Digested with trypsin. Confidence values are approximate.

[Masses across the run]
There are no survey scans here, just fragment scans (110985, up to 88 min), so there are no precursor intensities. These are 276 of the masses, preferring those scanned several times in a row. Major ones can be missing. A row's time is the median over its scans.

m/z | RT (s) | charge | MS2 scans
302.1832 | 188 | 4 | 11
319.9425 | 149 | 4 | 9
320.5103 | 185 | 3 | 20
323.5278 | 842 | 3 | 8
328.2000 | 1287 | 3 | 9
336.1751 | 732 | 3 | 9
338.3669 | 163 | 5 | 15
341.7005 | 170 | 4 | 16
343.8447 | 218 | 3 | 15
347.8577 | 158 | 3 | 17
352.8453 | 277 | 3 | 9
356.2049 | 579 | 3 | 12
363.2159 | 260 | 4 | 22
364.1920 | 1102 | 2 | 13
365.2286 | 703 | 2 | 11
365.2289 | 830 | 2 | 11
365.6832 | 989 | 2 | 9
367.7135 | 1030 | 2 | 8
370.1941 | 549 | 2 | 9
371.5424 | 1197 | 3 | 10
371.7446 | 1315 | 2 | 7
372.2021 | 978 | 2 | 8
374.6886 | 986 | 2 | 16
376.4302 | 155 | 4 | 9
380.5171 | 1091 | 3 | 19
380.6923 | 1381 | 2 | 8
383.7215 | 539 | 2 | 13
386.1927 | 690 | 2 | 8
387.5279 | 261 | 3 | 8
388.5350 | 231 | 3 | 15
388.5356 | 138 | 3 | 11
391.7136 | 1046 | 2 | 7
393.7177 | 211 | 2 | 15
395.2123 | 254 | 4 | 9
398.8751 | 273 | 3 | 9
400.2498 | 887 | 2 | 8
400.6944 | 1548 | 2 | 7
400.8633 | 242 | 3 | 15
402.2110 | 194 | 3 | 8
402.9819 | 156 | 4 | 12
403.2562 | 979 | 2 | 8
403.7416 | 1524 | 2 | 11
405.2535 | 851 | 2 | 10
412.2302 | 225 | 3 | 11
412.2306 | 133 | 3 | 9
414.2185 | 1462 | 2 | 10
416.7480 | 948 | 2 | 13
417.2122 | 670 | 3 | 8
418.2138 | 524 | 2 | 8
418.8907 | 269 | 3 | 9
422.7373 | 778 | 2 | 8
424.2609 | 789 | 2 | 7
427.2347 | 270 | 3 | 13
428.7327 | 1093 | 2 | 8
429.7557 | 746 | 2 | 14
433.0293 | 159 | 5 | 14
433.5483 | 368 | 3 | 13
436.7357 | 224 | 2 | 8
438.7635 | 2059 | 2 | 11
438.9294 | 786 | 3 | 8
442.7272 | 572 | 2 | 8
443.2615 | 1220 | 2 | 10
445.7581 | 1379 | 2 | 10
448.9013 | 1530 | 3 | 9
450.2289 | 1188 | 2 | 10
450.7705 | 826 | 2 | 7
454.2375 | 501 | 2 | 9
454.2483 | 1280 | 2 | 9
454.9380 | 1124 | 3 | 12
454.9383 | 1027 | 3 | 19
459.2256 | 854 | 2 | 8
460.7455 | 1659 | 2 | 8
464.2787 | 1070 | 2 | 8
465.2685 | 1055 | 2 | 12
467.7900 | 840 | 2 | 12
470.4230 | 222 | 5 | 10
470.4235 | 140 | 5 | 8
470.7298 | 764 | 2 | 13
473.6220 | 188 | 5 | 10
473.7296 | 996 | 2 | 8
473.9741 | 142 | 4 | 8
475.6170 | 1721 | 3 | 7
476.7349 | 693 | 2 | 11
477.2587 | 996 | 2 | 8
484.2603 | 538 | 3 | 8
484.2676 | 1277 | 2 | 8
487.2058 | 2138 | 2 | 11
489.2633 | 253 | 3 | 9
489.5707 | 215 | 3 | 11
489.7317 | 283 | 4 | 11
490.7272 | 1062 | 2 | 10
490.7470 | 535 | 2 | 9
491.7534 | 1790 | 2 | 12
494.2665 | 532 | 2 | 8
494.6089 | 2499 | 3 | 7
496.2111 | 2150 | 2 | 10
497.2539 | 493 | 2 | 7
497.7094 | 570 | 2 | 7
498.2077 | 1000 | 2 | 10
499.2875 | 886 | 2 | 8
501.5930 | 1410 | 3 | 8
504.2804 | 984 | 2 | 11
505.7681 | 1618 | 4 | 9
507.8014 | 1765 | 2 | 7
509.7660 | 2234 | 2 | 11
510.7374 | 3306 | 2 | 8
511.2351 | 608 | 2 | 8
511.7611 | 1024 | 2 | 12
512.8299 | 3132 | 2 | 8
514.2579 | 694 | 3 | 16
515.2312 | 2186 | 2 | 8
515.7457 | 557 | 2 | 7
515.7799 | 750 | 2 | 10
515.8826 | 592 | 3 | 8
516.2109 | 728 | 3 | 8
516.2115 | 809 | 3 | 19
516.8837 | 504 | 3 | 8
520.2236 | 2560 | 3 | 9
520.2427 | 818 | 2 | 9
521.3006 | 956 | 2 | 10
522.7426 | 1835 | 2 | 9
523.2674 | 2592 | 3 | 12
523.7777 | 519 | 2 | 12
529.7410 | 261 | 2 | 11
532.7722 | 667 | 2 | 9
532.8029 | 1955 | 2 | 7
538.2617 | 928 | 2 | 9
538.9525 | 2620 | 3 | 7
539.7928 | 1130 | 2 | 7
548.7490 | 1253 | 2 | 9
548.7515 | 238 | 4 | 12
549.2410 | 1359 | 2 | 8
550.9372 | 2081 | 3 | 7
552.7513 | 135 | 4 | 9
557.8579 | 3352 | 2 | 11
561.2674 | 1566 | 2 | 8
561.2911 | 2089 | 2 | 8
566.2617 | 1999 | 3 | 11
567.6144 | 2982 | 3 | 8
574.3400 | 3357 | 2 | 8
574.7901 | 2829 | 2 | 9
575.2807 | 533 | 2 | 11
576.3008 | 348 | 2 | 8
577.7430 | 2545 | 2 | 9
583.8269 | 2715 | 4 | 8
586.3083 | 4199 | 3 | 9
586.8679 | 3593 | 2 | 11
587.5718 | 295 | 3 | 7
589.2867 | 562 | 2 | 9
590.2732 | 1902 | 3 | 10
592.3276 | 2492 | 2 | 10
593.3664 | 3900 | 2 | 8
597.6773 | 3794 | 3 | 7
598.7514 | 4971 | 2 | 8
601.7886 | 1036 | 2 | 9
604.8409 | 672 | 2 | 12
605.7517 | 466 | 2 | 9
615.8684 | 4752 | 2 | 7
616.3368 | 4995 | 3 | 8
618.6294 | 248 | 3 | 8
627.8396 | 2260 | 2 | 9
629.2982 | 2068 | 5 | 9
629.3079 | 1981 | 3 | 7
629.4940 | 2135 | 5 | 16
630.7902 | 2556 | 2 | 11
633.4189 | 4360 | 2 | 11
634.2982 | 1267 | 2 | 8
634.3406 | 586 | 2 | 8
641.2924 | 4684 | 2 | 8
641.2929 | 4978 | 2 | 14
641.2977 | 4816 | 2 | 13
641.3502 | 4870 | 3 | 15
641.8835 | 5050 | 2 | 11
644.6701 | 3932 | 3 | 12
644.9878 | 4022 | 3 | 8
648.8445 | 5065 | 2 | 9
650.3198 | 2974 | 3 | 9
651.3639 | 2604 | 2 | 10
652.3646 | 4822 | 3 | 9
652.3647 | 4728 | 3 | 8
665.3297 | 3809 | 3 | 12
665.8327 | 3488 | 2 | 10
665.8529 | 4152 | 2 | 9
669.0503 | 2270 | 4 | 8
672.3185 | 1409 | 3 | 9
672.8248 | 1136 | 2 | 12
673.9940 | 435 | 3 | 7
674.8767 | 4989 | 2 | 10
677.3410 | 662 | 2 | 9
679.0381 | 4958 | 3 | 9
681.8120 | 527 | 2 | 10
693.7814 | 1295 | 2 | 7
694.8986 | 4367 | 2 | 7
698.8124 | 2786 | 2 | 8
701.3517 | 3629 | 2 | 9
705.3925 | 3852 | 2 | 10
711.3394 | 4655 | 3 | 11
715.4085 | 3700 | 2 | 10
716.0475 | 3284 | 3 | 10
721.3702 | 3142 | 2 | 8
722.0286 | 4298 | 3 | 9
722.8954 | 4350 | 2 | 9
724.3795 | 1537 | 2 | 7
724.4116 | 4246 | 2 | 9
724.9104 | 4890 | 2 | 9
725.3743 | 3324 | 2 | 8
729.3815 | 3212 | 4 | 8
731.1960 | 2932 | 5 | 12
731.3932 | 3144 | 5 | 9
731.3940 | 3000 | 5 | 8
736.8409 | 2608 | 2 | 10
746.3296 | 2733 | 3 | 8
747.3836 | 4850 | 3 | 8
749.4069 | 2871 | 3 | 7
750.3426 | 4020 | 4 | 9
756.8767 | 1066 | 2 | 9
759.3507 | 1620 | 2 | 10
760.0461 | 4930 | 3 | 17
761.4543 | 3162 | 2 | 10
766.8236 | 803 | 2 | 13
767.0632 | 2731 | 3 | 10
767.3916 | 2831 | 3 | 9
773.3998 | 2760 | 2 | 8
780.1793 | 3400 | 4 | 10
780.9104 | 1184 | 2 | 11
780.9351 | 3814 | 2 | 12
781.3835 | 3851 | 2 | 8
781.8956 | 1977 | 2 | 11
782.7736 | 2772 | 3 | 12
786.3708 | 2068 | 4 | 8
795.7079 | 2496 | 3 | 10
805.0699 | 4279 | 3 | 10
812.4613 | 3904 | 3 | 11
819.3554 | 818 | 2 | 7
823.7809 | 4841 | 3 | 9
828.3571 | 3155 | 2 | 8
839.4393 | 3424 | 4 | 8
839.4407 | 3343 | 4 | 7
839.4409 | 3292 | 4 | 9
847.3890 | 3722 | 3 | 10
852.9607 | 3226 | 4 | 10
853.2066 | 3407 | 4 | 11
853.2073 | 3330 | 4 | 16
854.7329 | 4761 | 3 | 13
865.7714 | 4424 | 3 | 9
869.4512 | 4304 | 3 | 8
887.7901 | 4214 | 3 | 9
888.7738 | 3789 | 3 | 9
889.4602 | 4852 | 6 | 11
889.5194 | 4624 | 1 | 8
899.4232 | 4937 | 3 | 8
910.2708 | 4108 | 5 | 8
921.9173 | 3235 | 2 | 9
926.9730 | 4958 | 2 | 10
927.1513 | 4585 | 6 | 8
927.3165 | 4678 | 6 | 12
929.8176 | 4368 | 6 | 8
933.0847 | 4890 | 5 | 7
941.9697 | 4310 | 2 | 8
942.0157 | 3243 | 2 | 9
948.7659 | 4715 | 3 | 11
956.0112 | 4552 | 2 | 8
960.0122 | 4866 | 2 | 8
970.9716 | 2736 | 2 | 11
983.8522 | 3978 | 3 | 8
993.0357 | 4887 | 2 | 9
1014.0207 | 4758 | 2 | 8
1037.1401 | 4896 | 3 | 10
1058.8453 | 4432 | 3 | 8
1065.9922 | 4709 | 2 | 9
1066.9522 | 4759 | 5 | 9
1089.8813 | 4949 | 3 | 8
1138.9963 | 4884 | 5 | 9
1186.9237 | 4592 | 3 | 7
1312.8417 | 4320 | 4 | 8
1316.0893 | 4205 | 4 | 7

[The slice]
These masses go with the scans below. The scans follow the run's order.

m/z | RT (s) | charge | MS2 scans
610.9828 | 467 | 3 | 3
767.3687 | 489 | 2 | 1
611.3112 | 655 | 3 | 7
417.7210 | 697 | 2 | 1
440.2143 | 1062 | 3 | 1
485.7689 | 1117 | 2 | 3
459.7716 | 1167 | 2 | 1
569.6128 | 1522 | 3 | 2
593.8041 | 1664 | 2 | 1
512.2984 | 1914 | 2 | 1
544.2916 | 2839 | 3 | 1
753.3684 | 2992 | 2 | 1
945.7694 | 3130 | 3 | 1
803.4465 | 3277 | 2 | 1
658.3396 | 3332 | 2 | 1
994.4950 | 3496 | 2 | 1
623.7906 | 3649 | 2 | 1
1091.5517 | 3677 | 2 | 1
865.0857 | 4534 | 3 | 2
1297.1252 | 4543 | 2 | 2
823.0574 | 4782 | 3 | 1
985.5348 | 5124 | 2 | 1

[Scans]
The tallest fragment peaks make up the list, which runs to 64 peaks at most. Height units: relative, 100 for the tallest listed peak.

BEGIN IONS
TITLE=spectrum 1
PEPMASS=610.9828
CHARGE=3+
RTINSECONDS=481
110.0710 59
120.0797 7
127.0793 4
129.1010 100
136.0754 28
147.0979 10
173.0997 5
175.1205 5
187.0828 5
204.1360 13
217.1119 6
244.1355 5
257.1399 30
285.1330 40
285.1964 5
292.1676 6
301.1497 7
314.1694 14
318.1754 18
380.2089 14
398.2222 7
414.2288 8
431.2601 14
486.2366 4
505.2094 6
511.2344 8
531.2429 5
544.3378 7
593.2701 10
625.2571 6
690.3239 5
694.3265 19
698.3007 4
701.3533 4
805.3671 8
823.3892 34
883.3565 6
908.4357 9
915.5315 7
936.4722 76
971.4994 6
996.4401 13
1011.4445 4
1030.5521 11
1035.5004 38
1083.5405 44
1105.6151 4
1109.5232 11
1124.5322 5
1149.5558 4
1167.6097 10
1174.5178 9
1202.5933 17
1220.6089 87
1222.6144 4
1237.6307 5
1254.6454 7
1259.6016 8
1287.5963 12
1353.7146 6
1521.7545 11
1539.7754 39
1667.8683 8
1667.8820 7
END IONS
Annotation: y1-H2O at 129.1010; H immonium at 110.0710; y15 at 1539.7754; Y immonium at 136.0754; y3 at 318.1754; y4 at 431.2601; y2 at 204.1360; b12 at 1287.5963; y10 at 1030.5521; y15-H2O at 1521.7545; y11 at 1167.6097; b11 at 1174.5178; y16 at 1667.8683; y4-NH3 at 414.2288; a12 at 1259.6016; y9 at 915.5315; y12 at 1254.6454; y5 at 544.3378; y3-NH3 at 301.1497; y13 at 1353.7146; b2 at 292.1676; y12-NH3 at 1237.6307
Candidates:
#1 YKGEVSHDGSNLIINGK (high)

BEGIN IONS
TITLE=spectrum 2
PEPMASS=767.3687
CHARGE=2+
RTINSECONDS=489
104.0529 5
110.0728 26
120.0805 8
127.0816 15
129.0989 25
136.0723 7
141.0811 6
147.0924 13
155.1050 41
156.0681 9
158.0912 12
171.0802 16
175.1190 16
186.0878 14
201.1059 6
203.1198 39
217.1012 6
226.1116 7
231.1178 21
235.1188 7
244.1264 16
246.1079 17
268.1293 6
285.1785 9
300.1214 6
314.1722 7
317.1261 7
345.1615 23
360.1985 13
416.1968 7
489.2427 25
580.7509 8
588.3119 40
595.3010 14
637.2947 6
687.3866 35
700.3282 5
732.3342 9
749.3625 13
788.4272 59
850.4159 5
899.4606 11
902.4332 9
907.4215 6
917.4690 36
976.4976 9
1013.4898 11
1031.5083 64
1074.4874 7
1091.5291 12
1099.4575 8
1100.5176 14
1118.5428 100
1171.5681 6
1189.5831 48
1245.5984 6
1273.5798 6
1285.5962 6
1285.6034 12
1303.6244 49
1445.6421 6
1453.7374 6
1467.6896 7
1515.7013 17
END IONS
Annotation: y10 at 1118.5428; y9 at 1031.5083; y7 at 788.4272; y12 at 1303.6244; y11 at 1189.5831; y5 at 588.3119; a2 at 203.1198; y8 at 917.4690; y6 at 687.3866; y4 at 489.2427; b3 at 345.1615; b2 at 231.1178; y1 at 175.1190; int(NA) at 186.0878; y11++ at 595.3010; y3 at 360.1985; y1-NH3 at 158.0912; y12-H2O at 1285.6034; y8-H2O at 899.4606; int(MNA) at 317.1261; b4 at 416.1968; y11-H2O at 1171.5681; M immonium at 104.0529
Candidates:
#1 VMNASNETVVENAR (high)

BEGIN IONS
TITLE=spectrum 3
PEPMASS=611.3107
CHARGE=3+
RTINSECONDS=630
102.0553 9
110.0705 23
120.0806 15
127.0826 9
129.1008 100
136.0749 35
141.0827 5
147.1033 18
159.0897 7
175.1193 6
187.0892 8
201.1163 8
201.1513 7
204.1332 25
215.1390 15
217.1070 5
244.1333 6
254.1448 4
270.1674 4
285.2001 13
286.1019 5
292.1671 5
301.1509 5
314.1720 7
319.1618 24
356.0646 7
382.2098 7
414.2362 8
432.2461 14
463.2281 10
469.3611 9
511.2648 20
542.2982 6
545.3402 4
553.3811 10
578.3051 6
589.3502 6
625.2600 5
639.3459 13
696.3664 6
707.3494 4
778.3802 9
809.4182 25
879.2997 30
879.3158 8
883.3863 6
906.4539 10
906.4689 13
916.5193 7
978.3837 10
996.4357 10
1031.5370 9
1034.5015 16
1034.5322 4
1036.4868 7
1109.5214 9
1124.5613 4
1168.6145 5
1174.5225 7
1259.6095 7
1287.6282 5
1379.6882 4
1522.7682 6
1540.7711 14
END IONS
Relative to scan 1, the neutral mass is about 0.98 Da heavier. Recurring here: that scan's b2, b11 and y2. Shifted by that mass: that scan's y3 to 319.1618, y4 to 432.2461, y9 to 916.5193, y10 to 1031.5370, y11 to 1168.6145.
Annotation: Y immonium at 136.0749; y2 at 204.1332; y3 at 319.1618; H immonium at 110.0705; y4 at 432.2461; y15 at 1540.7711; y10 at 1031.5370; E immonium at 102.0553; y4-H2O at 414.2362; a12 at 1259.6095; b11 at 1174.5225; y9 at 916.5193; y15-H2O at 1522.7682; y11 at 1168.6145; b12 at 1287.6282; b2 at 292.1671; y3-H2O at 301.1509; y5 at 545.3402
Candidates:
#1 YKGEVSHDGSNLIIN(deam)GK (high)

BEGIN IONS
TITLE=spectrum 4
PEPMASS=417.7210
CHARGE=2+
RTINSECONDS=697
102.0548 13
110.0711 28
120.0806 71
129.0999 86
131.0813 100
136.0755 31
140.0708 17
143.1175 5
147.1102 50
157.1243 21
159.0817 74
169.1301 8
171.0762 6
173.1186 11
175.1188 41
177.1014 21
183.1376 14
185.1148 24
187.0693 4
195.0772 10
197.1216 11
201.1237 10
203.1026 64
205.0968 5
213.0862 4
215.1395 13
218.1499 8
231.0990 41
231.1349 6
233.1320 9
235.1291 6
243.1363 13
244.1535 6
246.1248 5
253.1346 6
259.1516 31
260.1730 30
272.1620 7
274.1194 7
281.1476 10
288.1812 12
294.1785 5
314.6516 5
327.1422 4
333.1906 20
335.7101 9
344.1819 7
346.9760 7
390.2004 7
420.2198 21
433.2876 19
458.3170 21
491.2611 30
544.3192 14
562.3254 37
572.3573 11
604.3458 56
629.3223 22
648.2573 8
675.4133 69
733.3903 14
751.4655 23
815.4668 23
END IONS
Annotation: a2 at 203.1026; y5 at 604.3458; y1 at 147.1102; b2 at 231.0990; y4 at 491.2611; y3 at 420.2198; y2 at 333.1906; y6 at 733.3903; E immonium at 102.0548; int(IAS) at 272.1620; b3 at 344.1819; b2-H2O at 213.0862
Candidates:
#1 TEIASWK (high)

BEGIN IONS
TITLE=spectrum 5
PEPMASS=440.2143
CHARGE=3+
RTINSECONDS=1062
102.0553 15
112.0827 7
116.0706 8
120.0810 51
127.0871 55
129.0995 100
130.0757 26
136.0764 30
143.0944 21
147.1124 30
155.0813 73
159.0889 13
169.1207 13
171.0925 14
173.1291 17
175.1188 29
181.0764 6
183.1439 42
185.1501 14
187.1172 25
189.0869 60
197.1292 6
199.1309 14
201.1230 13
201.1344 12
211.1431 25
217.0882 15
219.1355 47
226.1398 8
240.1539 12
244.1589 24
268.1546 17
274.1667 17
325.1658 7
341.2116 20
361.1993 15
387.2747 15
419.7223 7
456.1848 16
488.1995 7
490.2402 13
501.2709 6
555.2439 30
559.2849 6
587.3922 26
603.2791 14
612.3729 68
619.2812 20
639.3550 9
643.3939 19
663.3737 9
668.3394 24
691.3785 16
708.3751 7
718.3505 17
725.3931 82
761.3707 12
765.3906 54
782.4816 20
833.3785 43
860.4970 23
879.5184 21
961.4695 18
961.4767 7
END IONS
Annotation: y6 at 833.3785; y1 at 175.1188; y4 at 619.2812; y5 at 718.3505; E immonium at 102.0553; y2 at 361.1993; y9++ at 603.2791; a2 at 201.1230; y3 at 490.2402; W immonium at 159.0889; y7 at 961.4767
Candidates:
#1 IDEKDVEEWR (fairly high)

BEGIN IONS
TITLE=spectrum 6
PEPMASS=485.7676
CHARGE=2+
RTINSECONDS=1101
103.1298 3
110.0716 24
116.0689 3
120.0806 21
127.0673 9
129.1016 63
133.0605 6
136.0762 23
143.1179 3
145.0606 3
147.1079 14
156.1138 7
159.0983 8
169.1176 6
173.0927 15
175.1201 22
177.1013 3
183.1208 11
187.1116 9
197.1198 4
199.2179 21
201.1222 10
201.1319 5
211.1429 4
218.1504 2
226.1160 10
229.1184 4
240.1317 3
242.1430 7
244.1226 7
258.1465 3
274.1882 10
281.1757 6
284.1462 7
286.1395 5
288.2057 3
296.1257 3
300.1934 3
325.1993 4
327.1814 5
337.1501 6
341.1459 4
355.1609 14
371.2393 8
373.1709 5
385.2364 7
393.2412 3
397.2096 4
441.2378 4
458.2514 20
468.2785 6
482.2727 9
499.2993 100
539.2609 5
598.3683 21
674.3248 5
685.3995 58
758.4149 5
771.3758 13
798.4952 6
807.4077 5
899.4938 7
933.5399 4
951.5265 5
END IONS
Annotation: y4 at 499.2993; y6 at 685.3995; y1 at 175.1201; y5 at 598.3683; b4-H2O at 355.1609; y2 at 274.1882; y4-NH3 at 482.2727; b3 at 286.1395; b4 at 373.1709; a3 at 258.1465; int(LSV) at 300.1934; a2 at 145.0606
Candidates:
#1 GDLSVPQVR (high)

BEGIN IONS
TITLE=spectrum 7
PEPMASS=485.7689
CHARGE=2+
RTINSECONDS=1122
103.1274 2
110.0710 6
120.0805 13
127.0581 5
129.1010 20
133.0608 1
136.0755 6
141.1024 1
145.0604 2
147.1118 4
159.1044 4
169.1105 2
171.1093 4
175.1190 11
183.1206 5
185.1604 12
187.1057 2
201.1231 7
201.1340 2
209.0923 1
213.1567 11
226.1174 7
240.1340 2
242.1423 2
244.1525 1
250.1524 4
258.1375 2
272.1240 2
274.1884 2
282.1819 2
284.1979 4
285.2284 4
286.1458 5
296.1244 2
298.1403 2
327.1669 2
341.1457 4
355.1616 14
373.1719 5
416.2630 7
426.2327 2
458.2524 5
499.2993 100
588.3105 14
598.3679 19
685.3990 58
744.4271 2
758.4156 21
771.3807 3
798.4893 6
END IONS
Same precursor as scan 6 and at about the same time. Shared peaks include that scan's b4, y1, y2, y4, y5 and y6.
Annotation: y4 at 499.2993; y6 at 685.3990; y5 at 598.3679; b4-H2O at 355.1616; y1 at 175.1190; int(LS) at 201.1231; int(PQ) at 226.1174; y7 at 798.4893; b4 at 373.1719; y4++ at 250.1524; a2 at 145.0604; y2 at 274.1884
Candidates:
#1 GDLSVPQVR (high)

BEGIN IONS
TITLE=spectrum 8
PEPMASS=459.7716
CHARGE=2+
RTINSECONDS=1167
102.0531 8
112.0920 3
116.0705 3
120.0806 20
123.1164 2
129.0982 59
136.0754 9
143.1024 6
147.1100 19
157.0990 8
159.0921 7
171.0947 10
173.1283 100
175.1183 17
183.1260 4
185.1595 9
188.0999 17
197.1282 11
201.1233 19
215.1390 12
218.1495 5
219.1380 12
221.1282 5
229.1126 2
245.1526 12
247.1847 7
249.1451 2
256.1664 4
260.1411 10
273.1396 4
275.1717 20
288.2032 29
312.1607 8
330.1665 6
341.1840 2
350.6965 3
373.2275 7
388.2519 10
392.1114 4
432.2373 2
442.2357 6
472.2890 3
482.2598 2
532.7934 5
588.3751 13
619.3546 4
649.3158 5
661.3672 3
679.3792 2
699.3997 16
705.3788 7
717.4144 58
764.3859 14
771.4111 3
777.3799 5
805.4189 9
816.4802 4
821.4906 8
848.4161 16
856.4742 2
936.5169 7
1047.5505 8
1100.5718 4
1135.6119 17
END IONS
Annotation: a2 at 173.1283; y7 at 717.4144; y3 at 275.1717; b2 at 201.1233; y1 at 147.1100; y7-H2O at 699.3997; y6 at 588.3751; y4 at 388.2519; b3-H2O at 312.1607; b3 at 330.1665; y2 at 218.1495; y8 at 816.4802; y7-NH3++ at 350.6965; b8 at 771.4111
Candidates:
#1 TVESLIGAK with an M+1 precursor (high)

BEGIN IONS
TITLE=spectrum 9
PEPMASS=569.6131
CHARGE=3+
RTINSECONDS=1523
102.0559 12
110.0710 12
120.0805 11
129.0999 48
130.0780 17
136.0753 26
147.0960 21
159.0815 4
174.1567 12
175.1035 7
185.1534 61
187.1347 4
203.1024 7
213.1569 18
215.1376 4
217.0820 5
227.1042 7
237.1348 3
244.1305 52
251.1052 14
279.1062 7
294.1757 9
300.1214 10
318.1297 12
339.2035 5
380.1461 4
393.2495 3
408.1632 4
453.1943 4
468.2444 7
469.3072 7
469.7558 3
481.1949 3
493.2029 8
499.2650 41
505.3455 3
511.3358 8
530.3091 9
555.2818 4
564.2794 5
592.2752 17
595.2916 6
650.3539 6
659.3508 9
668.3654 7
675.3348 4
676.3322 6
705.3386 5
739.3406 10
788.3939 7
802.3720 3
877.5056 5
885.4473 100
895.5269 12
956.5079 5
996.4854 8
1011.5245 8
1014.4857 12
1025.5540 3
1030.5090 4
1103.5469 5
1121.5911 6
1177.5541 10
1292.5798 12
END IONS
Annotation: y7 at 885.4473; Y immonium at 136.0753; b2 at 213.1569; int(PEEHV) at 592.2752; int(TTD) at 318.1297; E immonium at 102.0559; y8 at 1014.4857; y10 at 1292.5798; H immonium at 110.0710; F immonium at 120.0805; int(TTD-H2O) at 300.1214; y9 at 1177.5541; int(PEEHVF) at 739.3406; y4 at 530.3091; y5 at 659.3508; int(PEEH) at 493.2029; y8-H2O at 996.4854; y6 at 788.3939; int(TDY) at 380.1461; b6-H2O at 675.3348; y3 at 393.2495; int(TTDY) at 481.1949
Candidates:
#1 VLTTDYEPEEHVFK (high)

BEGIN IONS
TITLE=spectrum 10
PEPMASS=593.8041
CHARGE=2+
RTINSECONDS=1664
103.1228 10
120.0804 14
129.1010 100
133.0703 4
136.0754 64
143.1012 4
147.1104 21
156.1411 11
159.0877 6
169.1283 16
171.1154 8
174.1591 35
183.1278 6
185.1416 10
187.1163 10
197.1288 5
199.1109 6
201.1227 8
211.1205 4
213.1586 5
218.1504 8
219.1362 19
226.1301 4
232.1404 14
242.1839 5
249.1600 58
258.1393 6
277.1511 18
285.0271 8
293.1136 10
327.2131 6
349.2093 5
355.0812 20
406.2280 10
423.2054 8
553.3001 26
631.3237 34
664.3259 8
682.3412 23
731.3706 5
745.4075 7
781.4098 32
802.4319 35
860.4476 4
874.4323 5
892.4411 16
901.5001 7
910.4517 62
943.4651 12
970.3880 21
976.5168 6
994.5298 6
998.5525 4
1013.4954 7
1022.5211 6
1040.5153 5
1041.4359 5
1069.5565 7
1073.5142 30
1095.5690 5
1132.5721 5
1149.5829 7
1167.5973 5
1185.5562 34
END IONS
Annotation: y1-H2O at 129.1010; Y immonium at 136.0754; y8 at 910.4517; a2 at 249.1600; y7 at 781.4098; y9 at 1073.5142; y5 at 553.3001; y6 at 682.3412; y1 at 147.1104; b2 at 277.1511; y8-H2O at 892.4411; F immonium at 120.0804; y4 at 406.2280; y6-H2O at 664.3259; y3 at 349.2093
Candidates:
#1 IYEVEFGTTK (high)

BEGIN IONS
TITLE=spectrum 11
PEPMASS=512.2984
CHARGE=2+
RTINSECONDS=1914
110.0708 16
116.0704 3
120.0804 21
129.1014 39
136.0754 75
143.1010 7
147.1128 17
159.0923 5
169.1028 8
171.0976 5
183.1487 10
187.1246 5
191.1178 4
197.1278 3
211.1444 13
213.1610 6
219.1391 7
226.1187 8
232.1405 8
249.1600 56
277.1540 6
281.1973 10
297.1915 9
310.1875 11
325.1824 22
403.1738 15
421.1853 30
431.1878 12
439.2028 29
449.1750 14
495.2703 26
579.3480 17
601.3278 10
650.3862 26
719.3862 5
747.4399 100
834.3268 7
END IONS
Annotation: y7 at 747.4399; Y immonium at 136.0754; a2 at 249.1600; y1-H2O at 129.1014; y6 at 650.3862; y5 at 579.3480; y1 at 147.1128; int(LP) at 211.1444; int(LP-CO) at 183.1487; b6 at 601.3278; int(PAG) at 226.1187; b2 at 277.1540; int(VL) at 213.1610
Candidates:
#1 YLPAGVLYK (high)

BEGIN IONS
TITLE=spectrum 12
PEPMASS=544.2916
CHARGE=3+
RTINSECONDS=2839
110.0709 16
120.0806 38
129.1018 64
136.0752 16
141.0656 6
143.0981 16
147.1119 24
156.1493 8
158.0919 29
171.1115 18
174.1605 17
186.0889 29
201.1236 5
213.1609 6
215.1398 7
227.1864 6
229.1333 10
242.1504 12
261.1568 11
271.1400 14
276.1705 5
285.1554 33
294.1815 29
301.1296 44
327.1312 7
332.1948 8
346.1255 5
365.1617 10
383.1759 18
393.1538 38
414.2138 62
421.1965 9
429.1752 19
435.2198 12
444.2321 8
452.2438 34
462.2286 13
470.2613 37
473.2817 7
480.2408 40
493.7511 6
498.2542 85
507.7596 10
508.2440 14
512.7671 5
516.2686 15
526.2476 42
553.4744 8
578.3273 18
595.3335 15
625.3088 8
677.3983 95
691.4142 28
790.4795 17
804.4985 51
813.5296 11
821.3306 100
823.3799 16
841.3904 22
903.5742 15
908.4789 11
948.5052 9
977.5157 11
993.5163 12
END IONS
Annotation: y6 at 677.3983; y1-H2O at 129.1018; b3 at 414.2138; b2 at 301.1296; F immonium at 120.0806; y2 at 294.1815; y1 at 147.1119; b8 at 841.3904; y7 at 790.4795; Y immonium at 136.0752; H immonium at 110.0709; b8-H2O at 823.3799; int(GNV) at 271.1400; b8++ at 421.1965; b6 at 625.3088; int(PGGD) at 327.1312; y2-H2O at 276.1705
Candidates:
#1 YHIPGGDTLGNVLFK (high)
Apparently also in the isolation window: NAVLLVFANK (2+, m/z 544.83): b2 at 186.0889; y2 at 261.1568; b3 at 285.1554; y3 at 332.1948; y5 at 578.3273; y6 at 691.4142; y7 at 804.4985

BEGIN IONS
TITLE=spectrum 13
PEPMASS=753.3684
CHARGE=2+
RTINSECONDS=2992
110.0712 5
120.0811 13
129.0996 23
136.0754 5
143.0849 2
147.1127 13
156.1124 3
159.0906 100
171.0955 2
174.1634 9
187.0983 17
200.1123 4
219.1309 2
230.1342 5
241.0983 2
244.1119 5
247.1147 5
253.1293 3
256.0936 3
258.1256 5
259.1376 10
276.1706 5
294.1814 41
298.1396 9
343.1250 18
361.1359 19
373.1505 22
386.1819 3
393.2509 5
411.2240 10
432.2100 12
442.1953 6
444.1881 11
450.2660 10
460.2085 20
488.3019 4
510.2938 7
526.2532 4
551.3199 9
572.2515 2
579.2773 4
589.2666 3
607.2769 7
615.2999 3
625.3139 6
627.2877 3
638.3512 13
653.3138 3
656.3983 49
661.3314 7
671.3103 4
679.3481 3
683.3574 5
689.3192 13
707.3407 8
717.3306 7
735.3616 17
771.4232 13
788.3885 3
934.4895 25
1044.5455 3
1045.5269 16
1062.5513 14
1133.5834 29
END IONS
Annotation: W immonium at 159.0906; y6 at 656.3983; y10 at 1133.5834; y8 at 934.4895; b3 at 373.1505; y9-NH3 at 1045.5269; y9 at 1062.5513; y1 at 147.1127; y7 at 771.4232; b4 at 444.1881; int(PAEL) at 411.2240; int(PAE) at 298.1396; int(PAELV) at 510.2938; int(AW) at 258.1256; Y immonium at 136.0754; y9-H2O at 1044.5455; int(WAQ) at 386.1819; b5 at 572.2515
Candidates:
#1 DAWAQYDPAELVK (high)

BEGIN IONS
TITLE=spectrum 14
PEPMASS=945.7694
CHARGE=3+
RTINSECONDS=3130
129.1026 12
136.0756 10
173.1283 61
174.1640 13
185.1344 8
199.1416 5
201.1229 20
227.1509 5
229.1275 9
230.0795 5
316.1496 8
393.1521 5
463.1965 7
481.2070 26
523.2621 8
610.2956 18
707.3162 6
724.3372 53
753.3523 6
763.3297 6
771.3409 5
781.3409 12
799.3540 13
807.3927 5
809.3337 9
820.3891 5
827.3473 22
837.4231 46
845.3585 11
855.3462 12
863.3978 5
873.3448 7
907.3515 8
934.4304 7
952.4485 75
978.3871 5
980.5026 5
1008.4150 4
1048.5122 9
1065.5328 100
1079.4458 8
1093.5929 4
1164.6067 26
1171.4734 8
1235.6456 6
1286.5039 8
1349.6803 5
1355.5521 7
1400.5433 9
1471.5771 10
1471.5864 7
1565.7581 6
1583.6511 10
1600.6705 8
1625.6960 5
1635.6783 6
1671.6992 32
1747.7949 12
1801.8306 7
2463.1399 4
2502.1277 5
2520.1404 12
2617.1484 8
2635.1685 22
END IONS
Annotation: y9 at 1065.5328; y8 at 952.4485; a2 at 173.1283; y6 at 724.3372; y7 at 837.4231; b15 at 1671.6992; y10 at 1164.6067; y23 at 2635.1685; b15-H2O++ at 827.3473; b2 at 201.1229; y5 at 610.2956; y22 at 2520.1404; Y immonium at 136.0756; y9-NH3 at 1048.5122; y23-H2O at 2617.1484; b14 at 1600.6705; b3 at 316.1496; y4 at 523.2621; y8-H2O at 934.4304; y14 at 1565.7581; y6-NH3 at 707.3162; y11 at 1235.6456; y12 at 1349.6803; y22-H2O at 2502.1277; y7-NH3 at 820.3891; int(DN) at 230.0795; y21 at 2463.1399
Candidates:
#1 SLDGGYTFEHYTDNAVLDINSSNFR (high)

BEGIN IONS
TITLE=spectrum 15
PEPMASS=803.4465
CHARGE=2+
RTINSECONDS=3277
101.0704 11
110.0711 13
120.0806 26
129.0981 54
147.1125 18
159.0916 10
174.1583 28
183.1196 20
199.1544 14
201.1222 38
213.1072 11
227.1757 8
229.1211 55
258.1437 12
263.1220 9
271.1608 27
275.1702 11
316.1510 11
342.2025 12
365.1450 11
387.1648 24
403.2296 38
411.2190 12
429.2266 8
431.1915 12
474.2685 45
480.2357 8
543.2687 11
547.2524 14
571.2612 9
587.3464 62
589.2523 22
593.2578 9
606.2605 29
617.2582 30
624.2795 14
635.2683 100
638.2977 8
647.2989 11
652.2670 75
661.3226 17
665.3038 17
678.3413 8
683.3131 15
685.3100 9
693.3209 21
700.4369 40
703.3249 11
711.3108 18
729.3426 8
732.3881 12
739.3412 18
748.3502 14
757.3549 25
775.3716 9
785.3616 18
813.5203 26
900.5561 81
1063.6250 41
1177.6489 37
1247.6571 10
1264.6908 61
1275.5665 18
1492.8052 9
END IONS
Annotation: y9 at 900.5561; y6 at 587.3464; y12 at 1264.6908; b2 at 229.1211; y5 at 474.2685; y10 at 1063.6250; y7 at 700.4369; y4 at 403.2296; a2 at 201.1222; y11 at 1177.6489; y8 at 813.5203; y1 at 147.1125; b3 at 342.2025; y2-NH3 at 258.1437; b4-H2O at 411.2190; Q immonium at 101.0704; y2 at 275.1702; b5 at 543.2687; int(DIS) at 316.1510; int(SNY) at 365.1450; y12-NH3 at 1247.6571; b7-H2O at 775.3716; y14 at 1492.8052; b4 at 429.2266; int(LI) at 227.1757
Candidates:
#1 IDISNYSLILAGAQK (high)

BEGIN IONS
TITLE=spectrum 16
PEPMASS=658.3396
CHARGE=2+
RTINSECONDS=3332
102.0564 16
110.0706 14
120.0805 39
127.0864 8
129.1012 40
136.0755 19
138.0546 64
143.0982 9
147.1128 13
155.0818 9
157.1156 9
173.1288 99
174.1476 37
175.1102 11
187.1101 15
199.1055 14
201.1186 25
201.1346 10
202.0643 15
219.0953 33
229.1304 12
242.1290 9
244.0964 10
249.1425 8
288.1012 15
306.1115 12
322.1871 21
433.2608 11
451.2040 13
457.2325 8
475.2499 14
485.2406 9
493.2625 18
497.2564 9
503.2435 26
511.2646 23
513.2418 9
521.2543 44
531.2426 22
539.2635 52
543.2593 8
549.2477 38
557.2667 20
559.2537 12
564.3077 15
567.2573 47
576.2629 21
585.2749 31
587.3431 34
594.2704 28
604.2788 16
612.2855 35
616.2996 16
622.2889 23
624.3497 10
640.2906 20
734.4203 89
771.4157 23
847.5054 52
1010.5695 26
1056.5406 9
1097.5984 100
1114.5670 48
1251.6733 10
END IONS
Annotation: y9 at 1097.5984; y6 at 734.4203; y7 at 847.5054; F immonium at 120.0805; y8 at 1010.5695; y2 at 322.1871; Y immonium at 136.0755; E immonium at 102.0564; y4 at 564.3077; b3-H2O at 288.1012; b3 at 306.1115; b2-CH4SO at 155.0818
Candidates:
#1 AM(ox)SYIGLLEFR (fairly high)

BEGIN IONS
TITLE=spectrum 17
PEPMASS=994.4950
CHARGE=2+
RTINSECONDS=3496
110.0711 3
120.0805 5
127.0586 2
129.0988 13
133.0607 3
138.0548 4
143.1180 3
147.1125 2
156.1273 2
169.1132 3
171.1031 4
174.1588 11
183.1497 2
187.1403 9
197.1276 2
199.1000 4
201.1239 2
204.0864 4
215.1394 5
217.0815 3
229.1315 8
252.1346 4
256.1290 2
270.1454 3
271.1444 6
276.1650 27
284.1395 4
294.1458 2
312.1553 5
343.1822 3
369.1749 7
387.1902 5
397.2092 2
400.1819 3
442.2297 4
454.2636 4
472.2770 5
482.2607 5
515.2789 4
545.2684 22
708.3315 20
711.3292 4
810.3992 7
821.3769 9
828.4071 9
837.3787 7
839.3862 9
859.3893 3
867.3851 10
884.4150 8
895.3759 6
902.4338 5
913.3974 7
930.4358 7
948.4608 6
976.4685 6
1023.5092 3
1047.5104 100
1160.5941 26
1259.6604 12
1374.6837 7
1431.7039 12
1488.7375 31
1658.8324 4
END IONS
Annotation: y9 at 1047.5104; y14 at 1488.7375; y2 at 276.1650; y10 at 1160.5941; y5 at 545.2684; y6 at 708.3315; y11 at 1259.6604; y13 at 1431.7039; b9 at 828.4071; y7 at 837.3787; b4-H2O at 369.1749; b9-H2O at 810.3992; y12 at 1374.6837; b4 at 387.1902; b3-H2O at 312.1553; b5-H2O at 482.2607; b8-H2O at 711.3292; y16 at 1658.8324; b2 at 217.0815; int(SL) at 201.1239
Candidates:
#1 ESLGLGGDVLPLEYPGDTR (fairly high)

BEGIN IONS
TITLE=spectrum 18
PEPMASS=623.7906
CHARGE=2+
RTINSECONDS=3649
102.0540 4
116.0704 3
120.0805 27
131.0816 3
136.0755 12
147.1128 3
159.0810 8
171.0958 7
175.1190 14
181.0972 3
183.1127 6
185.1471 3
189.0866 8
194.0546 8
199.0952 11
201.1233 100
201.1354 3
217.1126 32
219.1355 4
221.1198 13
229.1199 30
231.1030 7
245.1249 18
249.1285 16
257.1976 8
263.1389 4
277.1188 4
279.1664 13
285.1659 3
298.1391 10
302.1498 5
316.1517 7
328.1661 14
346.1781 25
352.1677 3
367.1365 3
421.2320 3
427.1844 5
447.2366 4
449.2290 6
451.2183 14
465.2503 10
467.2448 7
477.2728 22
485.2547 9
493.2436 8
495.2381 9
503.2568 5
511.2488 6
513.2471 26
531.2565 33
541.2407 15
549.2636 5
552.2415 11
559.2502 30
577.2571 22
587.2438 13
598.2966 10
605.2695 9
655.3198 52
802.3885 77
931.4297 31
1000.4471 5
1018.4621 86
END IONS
Annotation: a2 at 201.1233; y8 at 1018.4621; y6 at 802.3885; y5 at 655.3198; y7 at 931.4297; b2 at 229.1199; F immonium at 120.0805; y5++ at 328.1661; y1 at 175.1190; y4 at 598.2966; b3-H2O at 298.1391; b3 at 316.1517; y8-H2O at 1000.4471; b4-H2O at 427.1844; E immonium at 102.0540; int(EF) at 277.1188; int(FGF) at 352.1677
Candidates:
#1 DLSEFGFFER (high)

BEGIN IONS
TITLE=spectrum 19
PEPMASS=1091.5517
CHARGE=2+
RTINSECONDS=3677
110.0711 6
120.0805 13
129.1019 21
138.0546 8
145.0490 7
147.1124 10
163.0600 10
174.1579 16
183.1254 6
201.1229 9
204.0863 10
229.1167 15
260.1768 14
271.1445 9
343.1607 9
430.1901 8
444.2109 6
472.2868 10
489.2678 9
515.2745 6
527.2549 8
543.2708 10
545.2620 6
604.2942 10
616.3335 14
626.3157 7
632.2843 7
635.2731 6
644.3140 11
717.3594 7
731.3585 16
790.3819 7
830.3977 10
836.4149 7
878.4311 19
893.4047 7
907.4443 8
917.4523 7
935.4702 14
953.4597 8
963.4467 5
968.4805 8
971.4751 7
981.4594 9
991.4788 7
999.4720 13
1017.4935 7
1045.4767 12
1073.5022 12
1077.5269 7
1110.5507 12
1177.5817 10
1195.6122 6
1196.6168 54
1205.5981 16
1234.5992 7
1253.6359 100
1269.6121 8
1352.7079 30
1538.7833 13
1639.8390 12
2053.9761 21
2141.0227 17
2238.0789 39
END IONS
Annotation: y13 at 1253.6359; y12 at 1196.6168; y14 at 1352.7079; y1-H2O at 129.1019; a7 at 616.3335; y15 at 1538.7833; y16 at 1639.8390; b7 at 644.3140; b6 at 543.2708; y6 at 604.2942; b8 at 830.3977; y1 at 147.1124; y5 at 489.2678; int(DAVG) at 343.1607; b10-H2O at 968.4805; b5 at 430.1901; b7-H2O at 626.3157
Candidates:
#1 VADSGITWVGPPADVIDAVGDK (fairly high)

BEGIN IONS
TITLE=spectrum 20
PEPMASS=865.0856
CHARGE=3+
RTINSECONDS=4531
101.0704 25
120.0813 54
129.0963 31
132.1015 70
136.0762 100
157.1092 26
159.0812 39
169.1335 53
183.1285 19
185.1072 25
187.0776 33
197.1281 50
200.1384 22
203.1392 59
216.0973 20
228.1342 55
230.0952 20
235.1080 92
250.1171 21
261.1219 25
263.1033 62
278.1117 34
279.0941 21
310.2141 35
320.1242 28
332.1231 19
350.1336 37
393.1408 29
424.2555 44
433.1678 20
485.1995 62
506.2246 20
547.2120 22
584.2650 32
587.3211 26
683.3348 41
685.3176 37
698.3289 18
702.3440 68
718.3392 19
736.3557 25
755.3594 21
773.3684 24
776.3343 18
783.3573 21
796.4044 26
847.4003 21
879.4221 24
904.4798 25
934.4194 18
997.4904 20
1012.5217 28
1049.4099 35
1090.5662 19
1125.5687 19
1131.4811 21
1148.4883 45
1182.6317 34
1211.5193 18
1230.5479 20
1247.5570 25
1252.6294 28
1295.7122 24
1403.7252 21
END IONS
Annotation: Y immonium at 136.0762; a2 at 235.1080; y1 at 132.1015; int(PVLNYD) at 702.3440; int(PNSAD) at 485.1995; b2 at 263.1033; y2 at 203.1392; F immonium at 120.0813; b11 at 1148.4883; int(PVLN) at 424.2555; b3 at 350.1336; b10 at 1049.4099; int(PVL) at 310.2141; int(PNSADV) at 584.2650; int(NYD) at 393.1408; int(PVLNY) at 587.3211; y8 at 904.4798; b12 at 1247.5570; Q immonium at 101.0704; b5-H2O at 547.2120; int(LNYD) at 506.2246; b4-H2O at 433.1678; b3-H2O at 332.1231
Candidates:
#1 DFSTNPNSADVVLNSQPVLNYDAL (fairly high)

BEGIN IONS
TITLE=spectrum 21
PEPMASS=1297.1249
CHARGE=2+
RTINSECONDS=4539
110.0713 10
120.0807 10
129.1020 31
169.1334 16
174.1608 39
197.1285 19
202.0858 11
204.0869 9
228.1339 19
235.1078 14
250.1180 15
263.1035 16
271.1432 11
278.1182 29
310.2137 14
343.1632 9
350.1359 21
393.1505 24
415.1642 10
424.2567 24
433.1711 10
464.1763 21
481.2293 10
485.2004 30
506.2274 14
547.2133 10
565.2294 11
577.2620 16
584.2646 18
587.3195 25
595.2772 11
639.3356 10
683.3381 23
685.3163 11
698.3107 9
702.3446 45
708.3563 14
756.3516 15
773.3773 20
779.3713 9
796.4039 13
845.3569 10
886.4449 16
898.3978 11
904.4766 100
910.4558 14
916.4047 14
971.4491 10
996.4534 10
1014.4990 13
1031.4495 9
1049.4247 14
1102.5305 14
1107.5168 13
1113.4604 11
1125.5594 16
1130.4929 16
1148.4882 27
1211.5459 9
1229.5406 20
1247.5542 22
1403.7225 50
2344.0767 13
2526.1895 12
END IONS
The same neutral mass as scan 20, at another charge and at about the same time. Shared peaks include that scan's b2, b3, b10, b11, b12 and y8.
Annotation: y8 at 904.4766; int(PVLNYD) at 702.3446; int(PNSAD) at 485.2004; b11 at 1148.4882; int(PVLNY) at 587.3195; int(PVLN) at 424.2567; b12 at 1247.5542; int(NYDA) at 464.1763; b3 at 350.1359; b12-H2O at 1229.5406; int(PNSADV) at 584.2646; b11-H2O at 1130.4929; b2 at 263.1035; y5-H2O at 577.2620; a2 at 235.1078; b10 at 1049.4247; int(PVL) at 310.2137; y6 at 708.3563; y10-NH3 at 1102.5305; int(LNYD) at 506.2274; b5 at 565.2294; y5 at 595.2772; b5-H2O at 547.2133; b4-H2O at 433.1711; b8-H2O at 845.3569; y4 at 481.2293; F immonium at 120.0807
Candidates:
#1 DFSTNPNSADVVLNSQPVLNYDAL (fairly high)

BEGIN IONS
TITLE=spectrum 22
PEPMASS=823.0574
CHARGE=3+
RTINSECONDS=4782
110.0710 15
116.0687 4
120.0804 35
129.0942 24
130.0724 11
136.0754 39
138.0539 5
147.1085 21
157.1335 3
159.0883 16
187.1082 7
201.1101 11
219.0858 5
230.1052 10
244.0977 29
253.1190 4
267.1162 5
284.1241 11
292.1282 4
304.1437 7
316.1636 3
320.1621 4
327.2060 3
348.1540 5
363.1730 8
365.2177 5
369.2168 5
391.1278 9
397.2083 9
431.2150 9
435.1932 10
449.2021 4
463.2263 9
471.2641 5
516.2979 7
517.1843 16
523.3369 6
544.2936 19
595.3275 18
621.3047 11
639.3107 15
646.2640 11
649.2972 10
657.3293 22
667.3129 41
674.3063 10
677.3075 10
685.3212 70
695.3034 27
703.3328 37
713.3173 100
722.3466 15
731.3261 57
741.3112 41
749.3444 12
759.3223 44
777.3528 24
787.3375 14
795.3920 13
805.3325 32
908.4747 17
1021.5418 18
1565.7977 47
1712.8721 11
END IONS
Annotation: y13 at 1565.7977; Y immonium at 136.0754; F immonium at 120.0804; y9 at 1021.5418; y8 at 908.4747; H immonium at 110.0710; y7 at 795.3920; y14 at 1712.8721; b4 at 391.1278; y3 at 365.2177
Candidates:
#1 DGAM(ox)FTNFPFYHLIETEAFAK with an M+2 precursor (medium)

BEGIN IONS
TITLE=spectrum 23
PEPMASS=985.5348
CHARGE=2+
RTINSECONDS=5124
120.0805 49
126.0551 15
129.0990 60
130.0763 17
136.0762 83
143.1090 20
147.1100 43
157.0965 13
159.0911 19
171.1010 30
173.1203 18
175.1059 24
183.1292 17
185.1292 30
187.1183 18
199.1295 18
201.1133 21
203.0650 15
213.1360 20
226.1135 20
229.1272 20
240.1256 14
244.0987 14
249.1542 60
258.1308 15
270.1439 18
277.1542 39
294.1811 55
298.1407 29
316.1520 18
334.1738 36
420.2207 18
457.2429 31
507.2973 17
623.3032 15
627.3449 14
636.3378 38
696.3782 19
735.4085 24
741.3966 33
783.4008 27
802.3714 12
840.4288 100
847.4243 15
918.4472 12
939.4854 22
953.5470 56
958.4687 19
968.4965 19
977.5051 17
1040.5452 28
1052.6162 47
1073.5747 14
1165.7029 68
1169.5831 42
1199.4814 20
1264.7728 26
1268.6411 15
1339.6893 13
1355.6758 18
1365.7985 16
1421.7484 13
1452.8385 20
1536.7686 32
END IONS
Annotation: Y immonium at 136.0762; y10 at 1165.7029; y8 at 953.5470; y2 at 294.1811; F immonium at 120.0805; y9 at 1052.6162; y1 at 147.1100; y2-NH3 at 277.1542; int(AVY) at 334.1738; y6 at 741.3966; y3 at 457.2429; b3-H2O at 298.1407; y11 at 1264.7728; y13 at 1452.8385; b3 at 316.1520; y12 at 1365.7985; b2 at 203.0650; y5 at 627.3449; b9 at 918.4472
Candidates:
#1 DSLDSSTVLVLVNAVYFK (fairly high)

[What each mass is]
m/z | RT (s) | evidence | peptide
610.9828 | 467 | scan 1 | YKGEVSHDGSNLIINGK
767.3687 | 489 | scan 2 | VMNASNETVVENAR
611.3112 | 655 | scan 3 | YKGEVSHDGSNLIIN(deam)GK
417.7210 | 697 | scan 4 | TEIASWK
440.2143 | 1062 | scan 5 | IDEKDVEEWR
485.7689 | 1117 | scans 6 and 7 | GDLSVPQVR
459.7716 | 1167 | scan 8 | TVESLIGAK with an M+1 precursor
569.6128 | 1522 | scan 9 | VLTTDYEPEEHVFK
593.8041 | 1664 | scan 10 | IYEVEFGTTK
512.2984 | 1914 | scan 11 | YLPAGVLYK
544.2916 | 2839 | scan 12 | YHIPGGDTLGNVLFK
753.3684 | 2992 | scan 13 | DAWAQYDPAELVK
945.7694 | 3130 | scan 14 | SLDGGYTFEHYTDNAVLDINSSNFR
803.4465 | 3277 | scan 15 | IDISNYSLILAGAQK
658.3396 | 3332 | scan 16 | AM(ox)SYIGLLEFR
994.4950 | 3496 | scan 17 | ESLGLGGDVLPLEYPGDTR
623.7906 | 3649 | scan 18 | DLSEFGFFER
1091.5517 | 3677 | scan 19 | VADSGITWVGPPADVIDAVGDK
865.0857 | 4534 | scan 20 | DFSTNPNSADVVLNSQPVLNYDAL
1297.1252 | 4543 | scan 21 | DFSTNPNSADVVLNSQPVLNYDAL
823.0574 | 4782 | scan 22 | DGAM(ox)FTNFPFYHLIETEAFAK with an M+2 precursor (uncertain)
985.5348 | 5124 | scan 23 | DSLDSSTVLVLVNAVYFK